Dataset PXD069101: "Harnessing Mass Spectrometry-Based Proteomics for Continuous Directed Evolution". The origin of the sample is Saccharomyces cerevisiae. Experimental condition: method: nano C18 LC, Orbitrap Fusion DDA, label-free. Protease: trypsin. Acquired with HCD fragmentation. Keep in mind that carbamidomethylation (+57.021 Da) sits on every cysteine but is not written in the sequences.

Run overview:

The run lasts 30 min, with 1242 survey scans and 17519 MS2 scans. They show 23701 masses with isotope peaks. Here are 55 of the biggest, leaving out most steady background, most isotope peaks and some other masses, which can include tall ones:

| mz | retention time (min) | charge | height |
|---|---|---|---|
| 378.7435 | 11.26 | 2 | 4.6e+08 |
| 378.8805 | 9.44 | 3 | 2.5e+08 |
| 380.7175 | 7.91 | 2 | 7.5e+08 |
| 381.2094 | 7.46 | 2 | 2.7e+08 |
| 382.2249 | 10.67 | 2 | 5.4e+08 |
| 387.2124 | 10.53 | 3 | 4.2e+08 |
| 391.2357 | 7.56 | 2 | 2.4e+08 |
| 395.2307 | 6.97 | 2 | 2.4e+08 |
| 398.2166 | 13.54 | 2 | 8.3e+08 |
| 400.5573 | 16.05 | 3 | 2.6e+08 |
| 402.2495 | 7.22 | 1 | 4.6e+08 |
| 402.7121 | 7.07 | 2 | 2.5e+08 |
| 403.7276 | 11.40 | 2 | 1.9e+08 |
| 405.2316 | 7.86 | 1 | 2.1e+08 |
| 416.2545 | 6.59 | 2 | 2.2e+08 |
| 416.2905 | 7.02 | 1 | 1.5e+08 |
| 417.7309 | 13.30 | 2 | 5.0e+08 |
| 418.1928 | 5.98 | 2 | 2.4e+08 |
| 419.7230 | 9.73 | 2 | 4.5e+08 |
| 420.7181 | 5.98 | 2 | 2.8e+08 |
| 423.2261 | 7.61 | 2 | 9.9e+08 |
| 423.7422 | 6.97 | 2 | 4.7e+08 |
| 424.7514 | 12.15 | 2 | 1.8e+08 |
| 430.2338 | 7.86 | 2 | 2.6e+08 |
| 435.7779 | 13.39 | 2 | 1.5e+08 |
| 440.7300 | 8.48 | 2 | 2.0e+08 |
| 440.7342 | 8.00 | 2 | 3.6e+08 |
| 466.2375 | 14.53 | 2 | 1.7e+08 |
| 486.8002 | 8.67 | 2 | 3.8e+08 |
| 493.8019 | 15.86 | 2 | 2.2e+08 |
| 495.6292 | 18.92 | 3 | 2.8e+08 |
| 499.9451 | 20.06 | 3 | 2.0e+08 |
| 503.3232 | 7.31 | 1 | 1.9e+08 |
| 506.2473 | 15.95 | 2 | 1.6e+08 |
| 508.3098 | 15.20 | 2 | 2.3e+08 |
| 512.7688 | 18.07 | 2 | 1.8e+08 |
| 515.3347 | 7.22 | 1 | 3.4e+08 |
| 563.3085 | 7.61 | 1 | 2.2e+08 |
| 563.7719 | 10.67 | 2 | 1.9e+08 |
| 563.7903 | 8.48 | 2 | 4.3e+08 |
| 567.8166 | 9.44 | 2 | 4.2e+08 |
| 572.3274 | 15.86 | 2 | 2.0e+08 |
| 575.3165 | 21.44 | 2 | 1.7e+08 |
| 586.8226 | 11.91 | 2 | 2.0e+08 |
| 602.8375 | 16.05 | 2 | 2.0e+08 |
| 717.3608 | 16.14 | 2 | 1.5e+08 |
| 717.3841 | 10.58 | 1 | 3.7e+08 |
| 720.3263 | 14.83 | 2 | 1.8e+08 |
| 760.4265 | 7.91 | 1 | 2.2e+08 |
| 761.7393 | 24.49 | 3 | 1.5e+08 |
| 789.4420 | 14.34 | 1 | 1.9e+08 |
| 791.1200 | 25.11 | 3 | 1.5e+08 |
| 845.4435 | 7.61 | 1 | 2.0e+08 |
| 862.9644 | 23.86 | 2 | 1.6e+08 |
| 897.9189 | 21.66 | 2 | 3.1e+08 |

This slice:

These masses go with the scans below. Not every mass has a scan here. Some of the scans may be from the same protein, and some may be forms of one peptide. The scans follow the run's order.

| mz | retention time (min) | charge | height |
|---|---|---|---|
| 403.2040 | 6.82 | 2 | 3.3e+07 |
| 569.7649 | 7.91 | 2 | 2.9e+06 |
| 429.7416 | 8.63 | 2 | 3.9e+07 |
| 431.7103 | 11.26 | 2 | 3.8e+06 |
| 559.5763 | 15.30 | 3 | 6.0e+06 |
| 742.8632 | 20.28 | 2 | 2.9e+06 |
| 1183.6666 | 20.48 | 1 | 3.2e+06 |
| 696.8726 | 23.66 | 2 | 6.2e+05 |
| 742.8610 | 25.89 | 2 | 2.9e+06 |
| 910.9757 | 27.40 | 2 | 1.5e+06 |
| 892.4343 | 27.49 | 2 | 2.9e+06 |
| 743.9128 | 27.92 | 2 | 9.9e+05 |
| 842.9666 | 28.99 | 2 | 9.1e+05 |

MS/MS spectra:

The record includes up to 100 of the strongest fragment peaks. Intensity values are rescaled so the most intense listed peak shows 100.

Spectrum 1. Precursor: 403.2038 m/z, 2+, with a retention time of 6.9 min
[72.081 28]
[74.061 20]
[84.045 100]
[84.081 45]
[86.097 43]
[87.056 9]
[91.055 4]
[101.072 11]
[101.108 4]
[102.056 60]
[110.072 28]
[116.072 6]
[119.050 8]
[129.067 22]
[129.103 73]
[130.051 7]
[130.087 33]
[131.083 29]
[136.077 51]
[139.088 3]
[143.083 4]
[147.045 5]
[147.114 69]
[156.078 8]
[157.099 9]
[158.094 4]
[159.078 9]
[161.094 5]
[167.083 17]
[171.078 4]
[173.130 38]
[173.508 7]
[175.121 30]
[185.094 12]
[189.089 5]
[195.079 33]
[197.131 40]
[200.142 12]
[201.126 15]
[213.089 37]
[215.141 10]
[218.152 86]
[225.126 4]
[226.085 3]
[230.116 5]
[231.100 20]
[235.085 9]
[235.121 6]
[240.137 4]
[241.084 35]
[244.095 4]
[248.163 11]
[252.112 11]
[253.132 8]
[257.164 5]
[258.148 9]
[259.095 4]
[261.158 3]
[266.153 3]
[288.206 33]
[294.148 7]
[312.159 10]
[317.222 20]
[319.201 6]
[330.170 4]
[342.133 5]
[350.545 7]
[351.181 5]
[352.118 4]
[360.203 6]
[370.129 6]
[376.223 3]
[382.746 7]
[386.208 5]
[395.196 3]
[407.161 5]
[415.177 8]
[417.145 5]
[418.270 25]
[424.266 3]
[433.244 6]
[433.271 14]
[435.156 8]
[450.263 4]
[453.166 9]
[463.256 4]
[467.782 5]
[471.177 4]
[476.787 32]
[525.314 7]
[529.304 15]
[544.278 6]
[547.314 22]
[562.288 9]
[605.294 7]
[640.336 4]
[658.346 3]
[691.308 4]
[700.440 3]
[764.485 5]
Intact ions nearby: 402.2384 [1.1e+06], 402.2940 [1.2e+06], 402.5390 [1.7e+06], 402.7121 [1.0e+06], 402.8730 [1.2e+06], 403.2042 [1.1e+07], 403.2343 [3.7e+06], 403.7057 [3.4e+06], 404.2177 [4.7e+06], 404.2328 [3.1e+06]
Matches:
- EEETVAK, 0.99
Protein: Small ribosomal subunit protein eS8A (RPS8A, P0CX39)
Assigned peaks:
* 147.114 = y1
* 218.152 = y2
* 317.222 = y3
* 418.270 = y4
* 547.314 = y5
* 259.095 = b2
* 129.103 = y1-18
* 130.087 = y1-17
* 200.142 = y2-18
* 201.126 = y2-17
* 529.304 = y5-18
* 658.346 = y6-18
* 330.170 = y6-17^2
* 241.084 = b2-18
* 370.129 = b3-18
* 471.177 = b4-18
* 102.056 = a1
* 231.100 = a2
* 72.081 = immonium V
* 74.061 = immonium T
* 84.045 = immonium E-18
* 84.081 = immonium K-17
* 101.108 = immonium K

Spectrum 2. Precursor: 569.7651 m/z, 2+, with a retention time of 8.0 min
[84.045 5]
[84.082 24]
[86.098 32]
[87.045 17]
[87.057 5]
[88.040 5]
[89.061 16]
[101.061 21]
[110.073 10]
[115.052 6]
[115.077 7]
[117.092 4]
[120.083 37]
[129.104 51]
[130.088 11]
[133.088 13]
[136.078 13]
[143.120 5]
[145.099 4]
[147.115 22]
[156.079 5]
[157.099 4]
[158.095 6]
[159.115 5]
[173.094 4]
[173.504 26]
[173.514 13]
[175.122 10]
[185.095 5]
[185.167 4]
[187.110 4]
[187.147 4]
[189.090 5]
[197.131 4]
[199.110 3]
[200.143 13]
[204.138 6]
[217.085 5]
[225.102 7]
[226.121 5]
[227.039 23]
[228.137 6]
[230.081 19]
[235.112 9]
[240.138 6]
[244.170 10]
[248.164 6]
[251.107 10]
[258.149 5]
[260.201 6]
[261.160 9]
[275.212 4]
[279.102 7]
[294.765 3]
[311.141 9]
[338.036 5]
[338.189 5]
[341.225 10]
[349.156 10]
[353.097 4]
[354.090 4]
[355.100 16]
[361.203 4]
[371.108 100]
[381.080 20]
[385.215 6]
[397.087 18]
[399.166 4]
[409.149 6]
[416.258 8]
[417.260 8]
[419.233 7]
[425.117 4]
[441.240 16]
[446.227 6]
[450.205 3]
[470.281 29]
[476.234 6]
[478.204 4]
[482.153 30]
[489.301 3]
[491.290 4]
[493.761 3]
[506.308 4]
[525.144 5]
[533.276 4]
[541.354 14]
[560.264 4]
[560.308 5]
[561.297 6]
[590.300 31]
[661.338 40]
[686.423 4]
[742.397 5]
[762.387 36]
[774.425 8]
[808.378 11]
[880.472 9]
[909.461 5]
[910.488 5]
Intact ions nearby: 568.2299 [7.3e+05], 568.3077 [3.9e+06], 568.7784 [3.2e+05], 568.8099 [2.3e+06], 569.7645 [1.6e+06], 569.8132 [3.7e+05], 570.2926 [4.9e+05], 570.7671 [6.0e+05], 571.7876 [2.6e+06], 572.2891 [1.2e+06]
Matches:
- GGDFTAGNGTGGK, 0.99
Protein: Peptidyl-prolyl cis-trans isomerase (CPR1, P14832)
Assigned peaks:
* 147.115 = y1
* 204.138 = y2
* 261.160 = y3
* 419.233 = y5
* 533.276 = y6
* 590.300 = y7
* 661.338 = y8
* 762.387 = y9
* 909.461 = y10
* 115.052 = b2
* 230.081 = b3
* 478.204 = b5
* 129.104 = y1-18
* 130.088 = y1-17
* 187.110 = y2-17
* 446.227 = y10-18^2
* 87.057 = a2
* 450.205 = a5
* 84.082 = immonium K-17
* 88.040 = immonium D
* 120.083 = immonium F

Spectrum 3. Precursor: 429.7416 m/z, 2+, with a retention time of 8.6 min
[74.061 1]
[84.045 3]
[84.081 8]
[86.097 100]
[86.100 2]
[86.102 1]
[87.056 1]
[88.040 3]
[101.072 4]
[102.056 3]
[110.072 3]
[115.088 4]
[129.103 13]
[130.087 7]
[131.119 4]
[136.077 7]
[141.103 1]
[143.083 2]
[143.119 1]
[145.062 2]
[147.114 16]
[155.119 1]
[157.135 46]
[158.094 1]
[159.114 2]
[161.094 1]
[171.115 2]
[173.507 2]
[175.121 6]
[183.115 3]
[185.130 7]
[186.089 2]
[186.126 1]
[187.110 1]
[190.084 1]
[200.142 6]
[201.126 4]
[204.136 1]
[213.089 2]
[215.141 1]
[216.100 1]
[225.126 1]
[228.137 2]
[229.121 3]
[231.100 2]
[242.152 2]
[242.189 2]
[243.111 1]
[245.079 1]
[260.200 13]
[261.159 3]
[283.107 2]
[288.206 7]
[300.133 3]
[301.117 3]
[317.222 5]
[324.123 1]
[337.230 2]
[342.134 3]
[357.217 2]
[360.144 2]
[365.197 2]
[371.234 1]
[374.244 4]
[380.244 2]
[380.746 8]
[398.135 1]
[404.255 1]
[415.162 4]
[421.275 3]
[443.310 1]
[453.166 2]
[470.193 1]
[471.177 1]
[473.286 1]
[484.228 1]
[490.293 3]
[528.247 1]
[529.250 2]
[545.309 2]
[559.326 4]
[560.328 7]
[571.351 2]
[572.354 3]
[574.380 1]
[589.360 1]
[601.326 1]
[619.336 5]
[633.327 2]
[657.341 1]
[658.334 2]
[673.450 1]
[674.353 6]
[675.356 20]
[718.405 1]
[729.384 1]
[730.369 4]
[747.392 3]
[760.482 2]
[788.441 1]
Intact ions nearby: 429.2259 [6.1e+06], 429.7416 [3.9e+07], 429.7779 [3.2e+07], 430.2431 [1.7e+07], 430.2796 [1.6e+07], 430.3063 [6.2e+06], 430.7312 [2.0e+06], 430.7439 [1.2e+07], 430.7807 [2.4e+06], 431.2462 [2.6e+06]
Matches:
- KESPEIR, 0.55
- other, 0.45
Protein: Probable DNA-binding protein SNT1 (SNT1, P25357), if the peptide is right
Assigned peaks:
* 175.121 = y1
* 288.206 = y2
* 601.326 = y5
* 730.369 = y6
* 158.094 = y1-17
* 84.045 = immonium E-18
* 84.081 = immonium K-17
* 86.097 = immonium L/I
* 102.056 = immonium E

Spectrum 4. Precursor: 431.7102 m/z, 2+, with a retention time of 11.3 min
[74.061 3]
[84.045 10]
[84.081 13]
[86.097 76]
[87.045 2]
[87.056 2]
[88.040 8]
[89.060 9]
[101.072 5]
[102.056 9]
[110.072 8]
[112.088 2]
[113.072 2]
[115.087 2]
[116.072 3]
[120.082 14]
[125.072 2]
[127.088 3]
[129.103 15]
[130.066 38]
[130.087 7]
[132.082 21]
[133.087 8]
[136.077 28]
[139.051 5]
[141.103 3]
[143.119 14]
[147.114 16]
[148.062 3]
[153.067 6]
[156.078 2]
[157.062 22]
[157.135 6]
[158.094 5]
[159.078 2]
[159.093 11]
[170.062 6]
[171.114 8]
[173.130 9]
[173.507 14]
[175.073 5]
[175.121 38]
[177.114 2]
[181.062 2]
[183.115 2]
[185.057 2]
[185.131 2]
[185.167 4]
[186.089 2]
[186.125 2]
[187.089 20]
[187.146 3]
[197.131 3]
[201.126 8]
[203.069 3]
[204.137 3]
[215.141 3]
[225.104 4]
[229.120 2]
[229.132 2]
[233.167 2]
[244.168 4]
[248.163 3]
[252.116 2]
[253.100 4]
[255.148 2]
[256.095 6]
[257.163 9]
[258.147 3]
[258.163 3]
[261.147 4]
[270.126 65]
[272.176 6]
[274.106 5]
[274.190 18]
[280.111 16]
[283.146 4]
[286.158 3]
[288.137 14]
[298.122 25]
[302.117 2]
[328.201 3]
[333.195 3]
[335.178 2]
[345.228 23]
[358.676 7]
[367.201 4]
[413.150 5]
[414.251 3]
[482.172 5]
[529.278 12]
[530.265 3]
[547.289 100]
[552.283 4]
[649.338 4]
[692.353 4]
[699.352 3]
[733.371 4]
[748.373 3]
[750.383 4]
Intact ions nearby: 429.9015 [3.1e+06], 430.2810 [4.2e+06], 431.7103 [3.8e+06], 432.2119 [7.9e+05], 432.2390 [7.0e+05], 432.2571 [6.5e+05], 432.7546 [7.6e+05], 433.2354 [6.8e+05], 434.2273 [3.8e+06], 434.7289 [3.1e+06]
Matches:
- EWDSAVR, 0.95
Protein: ADP-ribose pyrophosphatase (YSA1, Q01976)
Assigned peaks:
* 175.121 = y1
* 274.190 = y2
* 345.228 = y3
* 547.289 = y5
* 733.371 = y6
* 158.094 = y1-17
* 257.163 = y2-17
* 328.201 = y3-17
* 414.251 = y4-18
* 529.278 = y5-18
* 530.265 = y5-17
* 358.676 = y6-17^2
* 298.122 = b2-18
* 413.150 = b3-18
* 102.056 = a1
* 288.137 = a2
* 256.095 = internal DSA-18
* 258.147 = internal SAV
* 274.106 = internal DSA
* 84.045 = immonium E-18
* 88.040 = immonium D
* 112.088 = immonium R-17
* 159.093 = immonium W

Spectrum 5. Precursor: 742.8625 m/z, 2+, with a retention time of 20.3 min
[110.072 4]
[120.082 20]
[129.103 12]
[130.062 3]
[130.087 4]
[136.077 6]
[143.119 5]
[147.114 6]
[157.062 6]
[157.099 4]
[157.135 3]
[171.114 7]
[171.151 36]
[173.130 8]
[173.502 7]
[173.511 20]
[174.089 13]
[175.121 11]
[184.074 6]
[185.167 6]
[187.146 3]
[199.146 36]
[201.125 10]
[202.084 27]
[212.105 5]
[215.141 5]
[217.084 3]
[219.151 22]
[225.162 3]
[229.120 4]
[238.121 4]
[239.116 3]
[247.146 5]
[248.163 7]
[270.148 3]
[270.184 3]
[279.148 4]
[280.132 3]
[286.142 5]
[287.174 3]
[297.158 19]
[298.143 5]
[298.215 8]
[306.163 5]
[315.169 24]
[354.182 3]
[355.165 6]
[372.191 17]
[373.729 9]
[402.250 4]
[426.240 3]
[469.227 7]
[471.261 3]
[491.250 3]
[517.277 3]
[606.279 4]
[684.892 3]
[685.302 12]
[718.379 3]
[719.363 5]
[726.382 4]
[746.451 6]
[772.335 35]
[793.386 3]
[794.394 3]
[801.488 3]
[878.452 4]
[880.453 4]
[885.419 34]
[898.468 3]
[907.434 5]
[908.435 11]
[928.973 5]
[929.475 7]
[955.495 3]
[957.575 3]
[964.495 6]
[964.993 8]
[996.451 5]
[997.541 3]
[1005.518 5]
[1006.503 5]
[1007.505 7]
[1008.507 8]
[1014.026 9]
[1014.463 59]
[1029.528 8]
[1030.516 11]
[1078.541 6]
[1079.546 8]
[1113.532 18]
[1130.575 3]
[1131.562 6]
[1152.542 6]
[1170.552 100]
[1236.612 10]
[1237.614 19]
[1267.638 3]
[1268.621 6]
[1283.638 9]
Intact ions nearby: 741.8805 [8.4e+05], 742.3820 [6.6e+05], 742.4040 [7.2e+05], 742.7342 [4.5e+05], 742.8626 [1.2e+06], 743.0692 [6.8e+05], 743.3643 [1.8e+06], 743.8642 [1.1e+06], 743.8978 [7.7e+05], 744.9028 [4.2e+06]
Matches:
- NSIGVELSSEYMR, 0.99
Protein: Phosphatidylethanolamine N-methyltransferase (CHO2, P05374)
Assigned peaks:
* 175.121 = y1
* 306.163 = y2
* 469.227 = y3
* 685.302 = y5
* 772.335 = y6
* 885.419 = y7
* 1014.463 = y8
* 1113.532 = y9
* 1170.552 = y10
* 1283.638 = y11
* 202.084 = b2
* 315.169 = b3
* 372.191 = b4
* 471.261 = b5
* 996.451 = y8-18
* 1152.542 = y10-18
* 184.074 = b2-18
* 297.158 = b3-18
* 298.143 = b3-17
* 354.182 = b4-18
* 355.165 = b4-17
* 174.089 = a2
* 287.174 = a3
* 129.103 = internal GV-28
* 143.119 = internal IG-28
* 157.099 = internal GV
* 171.114 = internal IG
* 173.130 = internal SI-28
* 201.125 = internal SI
* 217.084 = internal SE
* 229.120 = internal VE
* 270.184 = internal IGV
* 286.142 = internal GVE
* 136.077 = immonium Y

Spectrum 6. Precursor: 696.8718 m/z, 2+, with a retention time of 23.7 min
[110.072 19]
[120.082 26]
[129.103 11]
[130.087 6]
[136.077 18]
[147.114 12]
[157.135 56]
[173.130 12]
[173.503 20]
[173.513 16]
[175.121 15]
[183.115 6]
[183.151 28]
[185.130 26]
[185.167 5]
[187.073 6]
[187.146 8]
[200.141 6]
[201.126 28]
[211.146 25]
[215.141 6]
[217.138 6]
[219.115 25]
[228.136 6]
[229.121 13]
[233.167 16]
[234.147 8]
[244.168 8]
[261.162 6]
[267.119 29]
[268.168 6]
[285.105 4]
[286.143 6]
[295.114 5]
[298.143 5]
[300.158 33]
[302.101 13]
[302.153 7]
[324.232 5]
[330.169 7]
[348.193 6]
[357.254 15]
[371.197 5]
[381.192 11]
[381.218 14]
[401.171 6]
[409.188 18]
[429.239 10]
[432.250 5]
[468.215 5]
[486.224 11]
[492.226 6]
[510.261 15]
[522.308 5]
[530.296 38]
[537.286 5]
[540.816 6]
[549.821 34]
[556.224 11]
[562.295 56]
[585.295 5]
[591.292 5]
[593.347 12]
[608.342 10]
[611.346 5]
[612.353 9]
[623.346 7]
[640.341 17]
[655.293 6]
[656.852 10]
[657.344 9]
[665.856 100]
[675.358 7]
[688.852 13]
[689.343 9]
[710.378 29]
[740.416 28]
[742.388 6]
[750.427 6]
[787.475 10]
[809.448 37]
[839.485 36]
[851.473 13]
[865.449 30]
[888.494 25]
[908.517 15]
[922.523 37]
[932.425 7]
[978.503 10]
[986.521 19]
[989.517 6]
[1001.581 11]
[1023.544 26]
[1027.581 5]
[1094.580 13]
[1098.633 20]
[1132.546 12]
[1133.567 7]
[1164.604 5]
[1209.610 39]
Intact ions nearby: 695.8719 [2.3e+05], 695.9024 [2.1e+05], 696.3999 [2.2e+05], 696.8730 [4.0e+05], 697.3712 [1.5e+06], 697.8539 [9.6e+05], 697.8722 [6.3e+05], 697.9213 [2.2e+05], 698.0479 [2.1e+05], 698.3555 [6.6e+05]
Matches:
- YMPLGTEIMPLK, 0.90
Protein: Uncharacterized protein YER152C (YER152C, P10356)
Assigned peaks:
* 147.114 = y1
* 357.254 = y3
* 888.494 = y8
* 1001.581 = y9
* 1098.633 = y10
* 549.821 = y10^2
* 295.114 = b2
* 129.103 = y1-18
* 130.087 = y1-17
* 540.816 = y10-18^2
* 267.119 = a2
* 136.077 = immonium Y

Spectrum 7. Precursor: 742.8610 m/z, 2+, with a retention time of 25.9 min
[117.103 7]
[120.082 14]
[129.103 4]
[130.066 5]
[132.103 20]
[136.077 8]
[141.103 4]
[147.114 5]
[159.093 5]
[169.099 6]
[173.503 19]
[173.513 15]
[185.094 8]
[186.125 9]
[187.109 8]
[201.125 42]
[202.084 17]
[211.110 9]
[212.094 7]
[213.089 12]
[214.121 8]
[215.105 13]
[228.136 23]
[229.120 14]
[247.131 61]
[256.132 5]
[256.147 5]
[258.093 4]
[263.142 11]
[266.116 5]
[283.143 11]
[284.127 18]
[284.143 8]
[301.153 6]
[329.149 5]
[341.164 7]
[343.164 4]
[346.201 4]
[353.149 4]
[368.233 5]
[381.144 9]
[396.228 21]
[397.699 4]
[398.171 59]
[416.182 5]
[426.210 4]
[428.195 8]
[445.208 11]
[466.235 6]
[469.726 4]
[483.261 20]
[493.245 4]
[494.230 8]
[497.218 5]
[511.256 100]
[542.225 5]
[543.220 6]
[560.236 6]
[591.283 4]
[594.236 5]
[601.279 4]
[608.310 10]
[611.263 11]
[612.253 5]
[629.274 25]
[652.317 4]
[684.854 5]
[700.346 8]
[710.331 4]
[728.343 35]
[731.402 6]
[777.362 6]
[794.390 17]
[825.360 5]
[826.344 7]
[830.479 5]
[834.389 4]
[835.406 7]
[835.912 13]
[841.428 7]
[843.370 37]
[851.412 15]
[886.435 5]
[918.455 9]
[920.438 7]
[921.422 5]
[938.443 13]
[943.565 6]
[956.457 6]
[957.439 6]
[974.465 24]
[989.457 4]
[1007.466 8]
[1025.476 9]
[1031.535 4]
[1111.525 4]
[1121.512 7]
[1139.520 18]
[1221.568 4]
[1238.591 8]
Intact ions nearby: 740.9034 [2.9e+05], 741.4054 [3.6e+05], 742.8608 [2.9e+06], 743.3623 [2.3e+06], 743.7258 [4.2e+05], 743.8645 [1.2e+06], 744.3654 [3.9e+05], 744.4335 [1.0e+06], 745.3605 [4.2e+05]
Matches:
- DPANLPWGSSNVDI, 0.99
Protein: Glyceraldehyde-3-phosphate dehydrogenase 3 (TDH3, P00359)
Assigned peaks:
* 132.103 = y1
* 247.131 = y2
* 346.201 = y3
* 974.465 = y9
* 213.089 = b2
* 284.127 = b3
* 398.171 = b4
* 511.256 = b5
* 608.310 = b6
* 794.390 = b7
* 851.412 = b8
* 938.443 = b9
* 1025.476 = b10
* 1139.520 = b11
* 1238.591 = b12
* 229.120 = y2-18
* 956.457 = y9-18
* 957.439 = y9-17
* 266.116 = b3-18
* 381.144 = b4-17
* 493.245 = b5-18
* 494.230 = b5-17
* 591.283 = b6-17
* 777.362 = b7-17
* 834.389 = b8-17
* 920.438 = b9-18
* 921.422 = b9-17
* 1007.466 = b10-18
* 1121.512 = b11-18
* 1221.568 = b12-17
* 185.094 = a2
* 256.132 = a3
* 483.261 = a5
* 1111.525 = a11
* 141.103 = internal PA-28
* 169.099 = internal PA
* 186.125 = internal NV-28
* 187.109 = internal VD-28
* 202.084 = internal SN
* 214.121 = internal NV
* 215.105 = internal VD
* 228.136 = internal NL
* 256.147 = internal PW-28
* 283.143 = internal PAN
* 284.143 = internal PW
* 301.153 = internal SNV
* 329.149 = internal NVD
* 341.164 = internal PWG
* 396.228 = internal PANL
* 416.182 = internal SNVD
* 428.195 = internal PWGS
* 629.274 = internal PWGSSN
* 159.093 = immonium W

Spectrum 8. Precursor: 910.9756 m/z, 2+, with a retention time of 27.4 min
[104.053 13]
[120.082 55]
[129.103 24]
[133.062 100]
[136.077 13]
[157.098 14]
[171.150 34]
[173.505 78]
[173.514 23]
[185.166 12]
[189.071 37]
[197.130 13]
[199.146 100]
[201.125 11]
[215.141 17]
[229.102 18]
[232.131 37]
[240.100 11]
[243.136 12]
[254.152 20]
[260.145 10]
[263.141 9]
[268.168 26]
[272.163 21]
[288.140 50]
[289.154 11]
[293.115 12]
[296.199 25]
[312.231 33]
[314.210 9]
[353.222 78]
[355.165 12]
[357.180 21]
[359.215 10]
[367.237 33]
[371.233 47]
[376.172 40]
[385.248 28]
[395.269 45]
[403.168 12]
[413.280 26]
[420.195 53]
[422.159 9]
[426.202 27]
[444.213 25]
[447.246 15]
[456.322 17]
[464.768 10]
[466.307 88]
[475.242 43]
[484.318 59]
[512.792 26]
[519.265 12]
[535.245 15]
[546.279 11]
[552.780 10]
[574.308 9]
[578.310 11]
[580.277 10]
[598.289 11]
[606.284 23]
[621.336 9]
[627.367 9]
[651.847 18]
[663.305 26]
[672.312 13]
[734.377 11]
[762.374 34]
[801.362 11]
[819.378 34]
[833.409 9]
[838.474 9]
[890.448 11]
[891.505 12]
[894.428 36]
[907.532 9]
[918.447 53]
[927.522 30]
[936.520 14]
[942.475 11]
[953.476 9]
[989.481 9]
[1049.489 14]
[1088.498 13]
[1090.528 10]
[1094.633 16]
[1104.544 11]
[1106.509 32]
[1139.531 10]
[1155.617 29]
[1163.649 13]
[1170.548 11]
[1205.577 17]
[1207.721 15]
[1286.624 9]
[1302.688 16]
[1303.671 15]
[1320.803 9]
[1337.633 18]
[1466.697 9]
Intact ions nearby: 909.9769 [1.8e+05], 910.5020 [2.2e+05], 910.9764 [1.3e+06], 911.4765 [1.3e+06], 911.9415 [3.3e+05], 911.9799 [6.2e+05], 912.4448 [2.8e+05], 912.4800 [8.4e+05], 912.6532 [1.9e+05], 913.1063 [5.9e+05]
Matches:
- VVITAPSSTAPMFVMGVN, 0.99
Protein: Glyceraldehyde-3-phosphate dehydrogenase 3 (TDH3, P00359) (or a close relative)
Assigned peaks:
* 133.062 = y1
* 232.131 = y2
* 289.154 = y3
* 420.195 = y4
* 519.265 = y5
* 894.428 = y8
* 1337.633 = y13
* 199.146 = b2
* 312.231 = b3
* 413.280 = b4
* 484.318 = b5
* 927.522 = b10
* 1155.617 = b12
* 1302.688 = b13
* 403.168 = y4-17
* 1049.489 = y10-17
* 395.269 = b4-18
* 466.307 = b5-18
* 838.474 = b9-18
* 171.150 = a2
* 456.322 = a5
* 288.140 = internal VMG
* 296.199 = internal VIT-18
* 314.210 = internal VIT
* 357.180 = internal TAPS
* 376.172 = internal PMF
* 385.248 = internal VITA
* 444.213 = internal PSSTA
* 475.242 = internal PMFV
* 606.284 = internal PMFVM
* 663.305 = internal PMFVMG
* 104.053 = immonium M
* 120.082 = immonium F

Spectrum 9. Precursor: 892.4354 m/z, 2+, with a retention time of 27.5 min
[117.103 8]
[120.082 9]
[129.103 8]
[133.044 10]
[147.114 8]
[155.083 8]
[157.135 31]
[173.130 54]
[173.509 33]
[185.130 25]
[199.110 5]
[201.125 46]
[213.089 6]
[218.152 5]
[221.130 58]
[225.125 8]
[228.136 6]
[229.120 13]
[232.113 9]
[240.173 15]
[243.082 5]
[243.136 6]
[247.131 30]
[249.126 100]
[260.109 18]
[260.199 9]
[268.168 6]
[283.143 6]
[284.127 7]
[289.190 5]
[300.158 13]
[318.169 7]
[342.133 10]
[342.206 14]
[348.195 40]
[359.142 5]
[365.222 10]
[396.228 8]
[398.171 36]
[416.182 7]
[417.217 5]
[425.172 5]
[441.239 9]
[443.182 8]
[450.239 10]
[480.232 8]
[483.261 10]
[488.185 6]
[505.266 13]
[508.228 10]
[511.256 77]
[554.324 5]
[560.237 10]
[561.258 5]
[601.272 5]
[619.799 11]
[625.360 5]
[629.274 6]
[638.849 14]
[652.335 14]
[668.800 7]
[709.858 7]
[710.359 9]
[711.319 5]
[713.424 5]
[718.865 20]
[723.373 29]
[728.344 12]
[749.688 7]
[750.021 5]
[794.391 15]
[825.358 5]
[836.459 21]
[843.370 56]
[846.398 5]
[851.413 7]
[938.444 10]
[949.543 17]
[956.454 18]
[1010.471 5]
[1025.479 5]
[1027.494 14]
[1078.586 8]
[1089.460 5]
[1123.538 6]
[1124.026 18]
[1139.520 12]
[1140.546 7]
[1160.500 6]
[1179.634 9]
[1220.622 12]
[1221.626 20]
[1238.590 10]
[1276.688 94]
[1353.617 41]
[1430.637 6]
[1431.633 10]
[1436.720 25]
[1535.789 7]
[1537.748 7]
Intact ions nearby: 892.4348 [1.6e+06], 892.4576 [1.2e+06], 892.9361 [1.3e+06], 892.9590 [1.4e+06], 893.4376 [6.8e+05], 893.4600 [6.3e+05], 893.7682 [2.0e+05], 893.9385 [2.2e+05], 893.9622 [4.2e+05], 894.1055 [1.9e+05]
Relative to scan 7, this peptide measures about 299.15 Da heavier. The peaks in common include scan 7's b4, b5, b7, b8, b9, b10, b11 and b12.
Matches:
- DPANLPWGSSNVDIAID, 0.99
Protein: Glyceraldehyde-3-phosphate dehydrogenase 3 (TDH3, P00359)
Assigned peaks:
* 247.131 = y2
* 318.169 = y3
* 213.089 = b2
* 284.127 = b3
* 398.171 = b4
* 511.256 = b5
* 794.391 = b7
* 851.413 = b8
* 938.444 = b9
* 1025.479 = b10
* 1139.520 = b11
* 1238.590 = b12
* 1353.617 = b13
* 1537.748 = b15
* 229.120 = y2-18
* 300.158 = y3-18
* 483.261 = a5

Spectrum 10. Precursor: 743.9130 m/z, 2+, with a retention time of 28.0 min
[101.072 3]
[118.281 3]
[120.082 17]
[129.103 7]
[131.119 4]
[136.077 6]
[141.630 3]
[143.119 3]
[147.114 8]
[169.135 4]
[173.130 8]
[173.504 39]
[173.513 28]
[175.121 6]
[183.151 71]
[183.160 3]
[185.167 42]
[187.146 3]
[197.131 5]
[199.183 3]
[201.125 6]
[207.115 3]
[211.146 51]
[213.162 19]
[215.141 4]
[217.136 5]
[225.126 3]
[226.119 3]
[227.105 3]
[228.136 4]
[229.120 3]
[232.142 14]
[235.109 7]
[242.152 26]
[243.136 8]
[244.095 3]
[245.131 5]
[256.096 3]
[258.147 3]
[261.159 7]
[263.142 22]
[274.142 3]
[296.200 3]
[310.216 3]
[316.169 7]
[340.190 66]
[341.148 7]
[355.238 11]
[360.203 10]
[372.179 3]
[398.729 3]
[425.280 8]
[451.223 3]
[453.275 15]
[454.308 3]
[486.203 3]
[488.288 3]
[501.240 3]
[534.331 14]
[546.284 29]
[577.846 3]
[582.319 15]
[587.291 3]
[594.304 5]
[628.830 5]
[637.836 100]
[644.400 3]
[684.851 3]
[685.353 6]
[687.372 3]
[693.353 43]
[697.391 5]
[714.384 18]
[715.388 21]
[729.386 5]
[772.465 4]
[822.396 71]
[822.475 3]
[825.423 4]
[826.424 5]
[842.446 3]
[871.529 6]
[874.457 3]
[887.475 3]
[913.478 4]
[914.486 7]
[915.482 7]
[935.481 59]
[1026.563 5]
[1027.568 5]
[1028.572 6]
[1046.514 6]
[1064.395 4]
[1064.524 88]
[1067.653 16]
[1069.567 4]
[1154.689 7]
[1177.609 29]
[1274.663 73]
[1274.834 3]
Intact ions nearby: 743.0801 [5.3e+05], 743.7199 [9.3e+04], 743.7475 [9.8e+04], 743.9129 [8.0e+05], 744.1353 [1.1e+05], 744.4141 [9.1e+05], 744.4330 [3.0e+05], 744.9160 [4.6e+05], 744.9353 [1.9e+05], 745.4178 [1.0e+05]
Matches:
- IVPLEIEFWQGR, 0.99
Protein: Pyridoxamine 5'-phosphate oxidase (PDX3, P38075)
Assigned peaks:
* 175.121 = y1
* 232.142 = y2
* 360.203 = y3
* 546.284 = y4
* 693.353 = y5
* 822.396 = y6
* 935.481 = y7
* 1064.524 = y8
* 1177.609 = y9
* 1274.663 = y10
* 637.836 = y10^2
* 687.372 = y11^2
* 213.162 = b2
* 310.216 = b3
* 1046.514 = y8-18
* 628.830 = y10-18^2
* 534.331 = b5-18
* 185.167 = a2
* 169.135 = internal VP-28
* 183.151 = internal PL-28
* 197.131 = internal VP
* 211.146 = internal PL
* 215.141 = internal LE-28
* 225.126 = internal LE-18
* 243.136 = internal LE
* 340.190 = internal PLE
* 372.179 = internal EIE
* 453.275 = internal PLEI
* 582.319 = internal PLEIE
* 729.386 = internal PLEIEF
* 101.072 = immonium Q
* 120.082 = immonium F

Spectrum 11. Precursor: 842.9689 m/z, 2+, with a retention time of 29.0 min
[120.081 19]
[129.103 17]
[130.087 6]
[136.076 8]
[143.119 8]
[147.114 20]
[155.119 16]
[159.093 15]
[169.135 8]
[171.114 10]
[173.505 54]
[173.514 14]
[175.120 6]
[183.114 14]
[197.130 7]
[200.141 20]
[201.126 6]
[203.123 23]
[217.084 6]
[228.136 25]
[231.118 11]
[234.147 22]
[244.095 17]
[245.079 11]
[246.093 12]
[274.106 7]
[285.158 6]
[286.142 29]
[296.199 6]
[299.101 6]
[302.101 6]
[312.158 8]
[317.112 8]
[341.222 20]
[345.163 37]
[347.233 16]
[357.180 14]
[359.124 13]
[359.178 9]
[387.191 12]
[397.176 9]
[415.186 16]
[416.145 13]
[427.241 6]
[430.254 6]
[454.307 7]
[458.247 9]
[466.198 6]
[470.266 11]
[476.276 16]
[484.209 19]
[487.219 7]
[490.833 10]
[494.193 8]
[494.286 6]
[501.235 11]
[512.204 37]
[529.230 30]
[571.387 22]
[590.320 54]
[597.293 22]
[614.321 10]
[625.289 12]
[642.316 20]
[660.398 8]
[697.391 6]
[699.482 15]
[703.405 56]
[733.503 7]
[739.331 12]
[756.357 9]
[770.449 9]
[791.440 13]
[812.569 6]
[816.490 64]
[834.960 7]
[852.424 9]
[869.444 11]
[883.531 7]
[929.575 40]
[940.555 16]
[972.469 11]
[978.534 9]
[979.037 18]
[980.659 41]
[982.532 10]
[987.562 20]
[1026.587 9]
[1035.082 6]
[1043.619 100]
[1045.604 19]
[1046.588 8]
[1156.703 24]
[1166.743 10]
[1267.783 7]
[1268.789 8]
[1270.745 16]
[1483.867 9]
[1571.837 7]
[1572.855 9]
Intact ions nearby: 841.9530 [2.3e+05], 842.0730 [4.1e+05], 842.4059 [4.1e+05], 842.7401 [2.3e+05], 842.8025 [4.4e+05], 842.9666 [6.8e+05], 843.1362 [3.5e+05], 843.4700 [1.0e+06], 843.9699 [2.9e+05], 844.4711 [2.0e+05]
Matches:
- IGDENINLLINELSK, 0.99
Protein: eIF-2-alpha kinase activator GCN1 (GCN1, P33892)
Assigned peaks:
* 147.114 = y1
* 234.147 = y2
* 347.233 = y3
* 476.276 = y4
* 590.320 = y5
* 703.405 = y6
* 816.490 = y7
* 929.575 = y8
* 1043.619 = y9
* 1156.703 = y10
* 1270.745 = y11
* 1571.837 = y14
* 171.114 = b2
* 286.142 = b3
* 415.186 = b4
* 529.230 = b5
* 642.316 = b6
* 756.357 = b7
* 869.444 = b8
* 982.532 = b9
* 129.103 = y1-18
* 130.087 = y1-17
* 1026.587 = y9-17
* 397.176 = b4-18
* 512.204 = b5-17
* 625.289 = b6-17
* 739.331 = b7-17
* 852.424 = b8-17
* 143.119 = a2
* 387.191 = a4
* 501.235 = a5
* 614.321 = a6
* 183.114 = internal LS-18
* 200.141 = internal NI-28
* 201.126 = internal LS
* 217.084 = internal DE-28
* 228.136 = internal NI
* 244.095 = internal EN
* 245.079 = internal DE
* 302.101 = internal GDE
* 341.222 = internal INL
* 357.180 = internal ENI
* 359.124 = internal DEN
* 416.145 = internal GDEN
* 454.307 = internal INLL
* 470.266 = internal LINE

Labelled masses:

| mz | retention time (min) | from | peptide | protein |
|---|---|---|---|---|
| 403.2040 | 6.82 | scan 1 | EEETVAK | RPS8A |
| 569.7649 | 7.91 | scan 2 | GGDFTAGNGTGGK | CPR1 |
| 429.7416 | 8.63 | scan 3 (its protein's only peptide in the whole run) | KESPEIR (uncertain) | SNT1, if the peptide is right (rests on one peptide) |
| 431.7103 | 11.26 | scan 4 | EWDSAVR | YSA1 |
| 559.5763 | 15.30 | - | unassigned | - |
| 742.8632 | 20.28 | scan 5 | NSIGVELSSEYMR | CHO2 |
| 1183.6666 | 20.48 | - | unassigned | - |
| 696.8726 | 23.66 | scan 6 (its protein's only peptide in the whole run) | YMPLGTEIMPLK | YER152C (rests on one peptide) |
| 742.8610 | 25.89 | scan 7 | DPANLPWGSSNVDI | TDH3 |
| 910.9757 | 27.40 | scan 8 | VVITAPSSTAPMFVMGVN | TDH3 (or a close relative) |
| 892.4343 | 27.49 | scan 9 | DPANLPWGSSNVDIAID | TDH3 |
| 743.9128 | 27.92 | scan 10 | IVPLEIEFWQGR | PDX3 |
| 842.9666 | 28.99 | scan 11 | IGDENINLLINELSK | GCN1 |

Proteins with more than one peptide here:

- Scans 7, 8 and 9: 3 peptides of Glyceraldehyde-3-phosphate dehydrogenase 3 (TDH3, P00359). These scans cover residues 79-95 and 117-134 of its 332 residues. 1 of the peptides could also come from a close relative.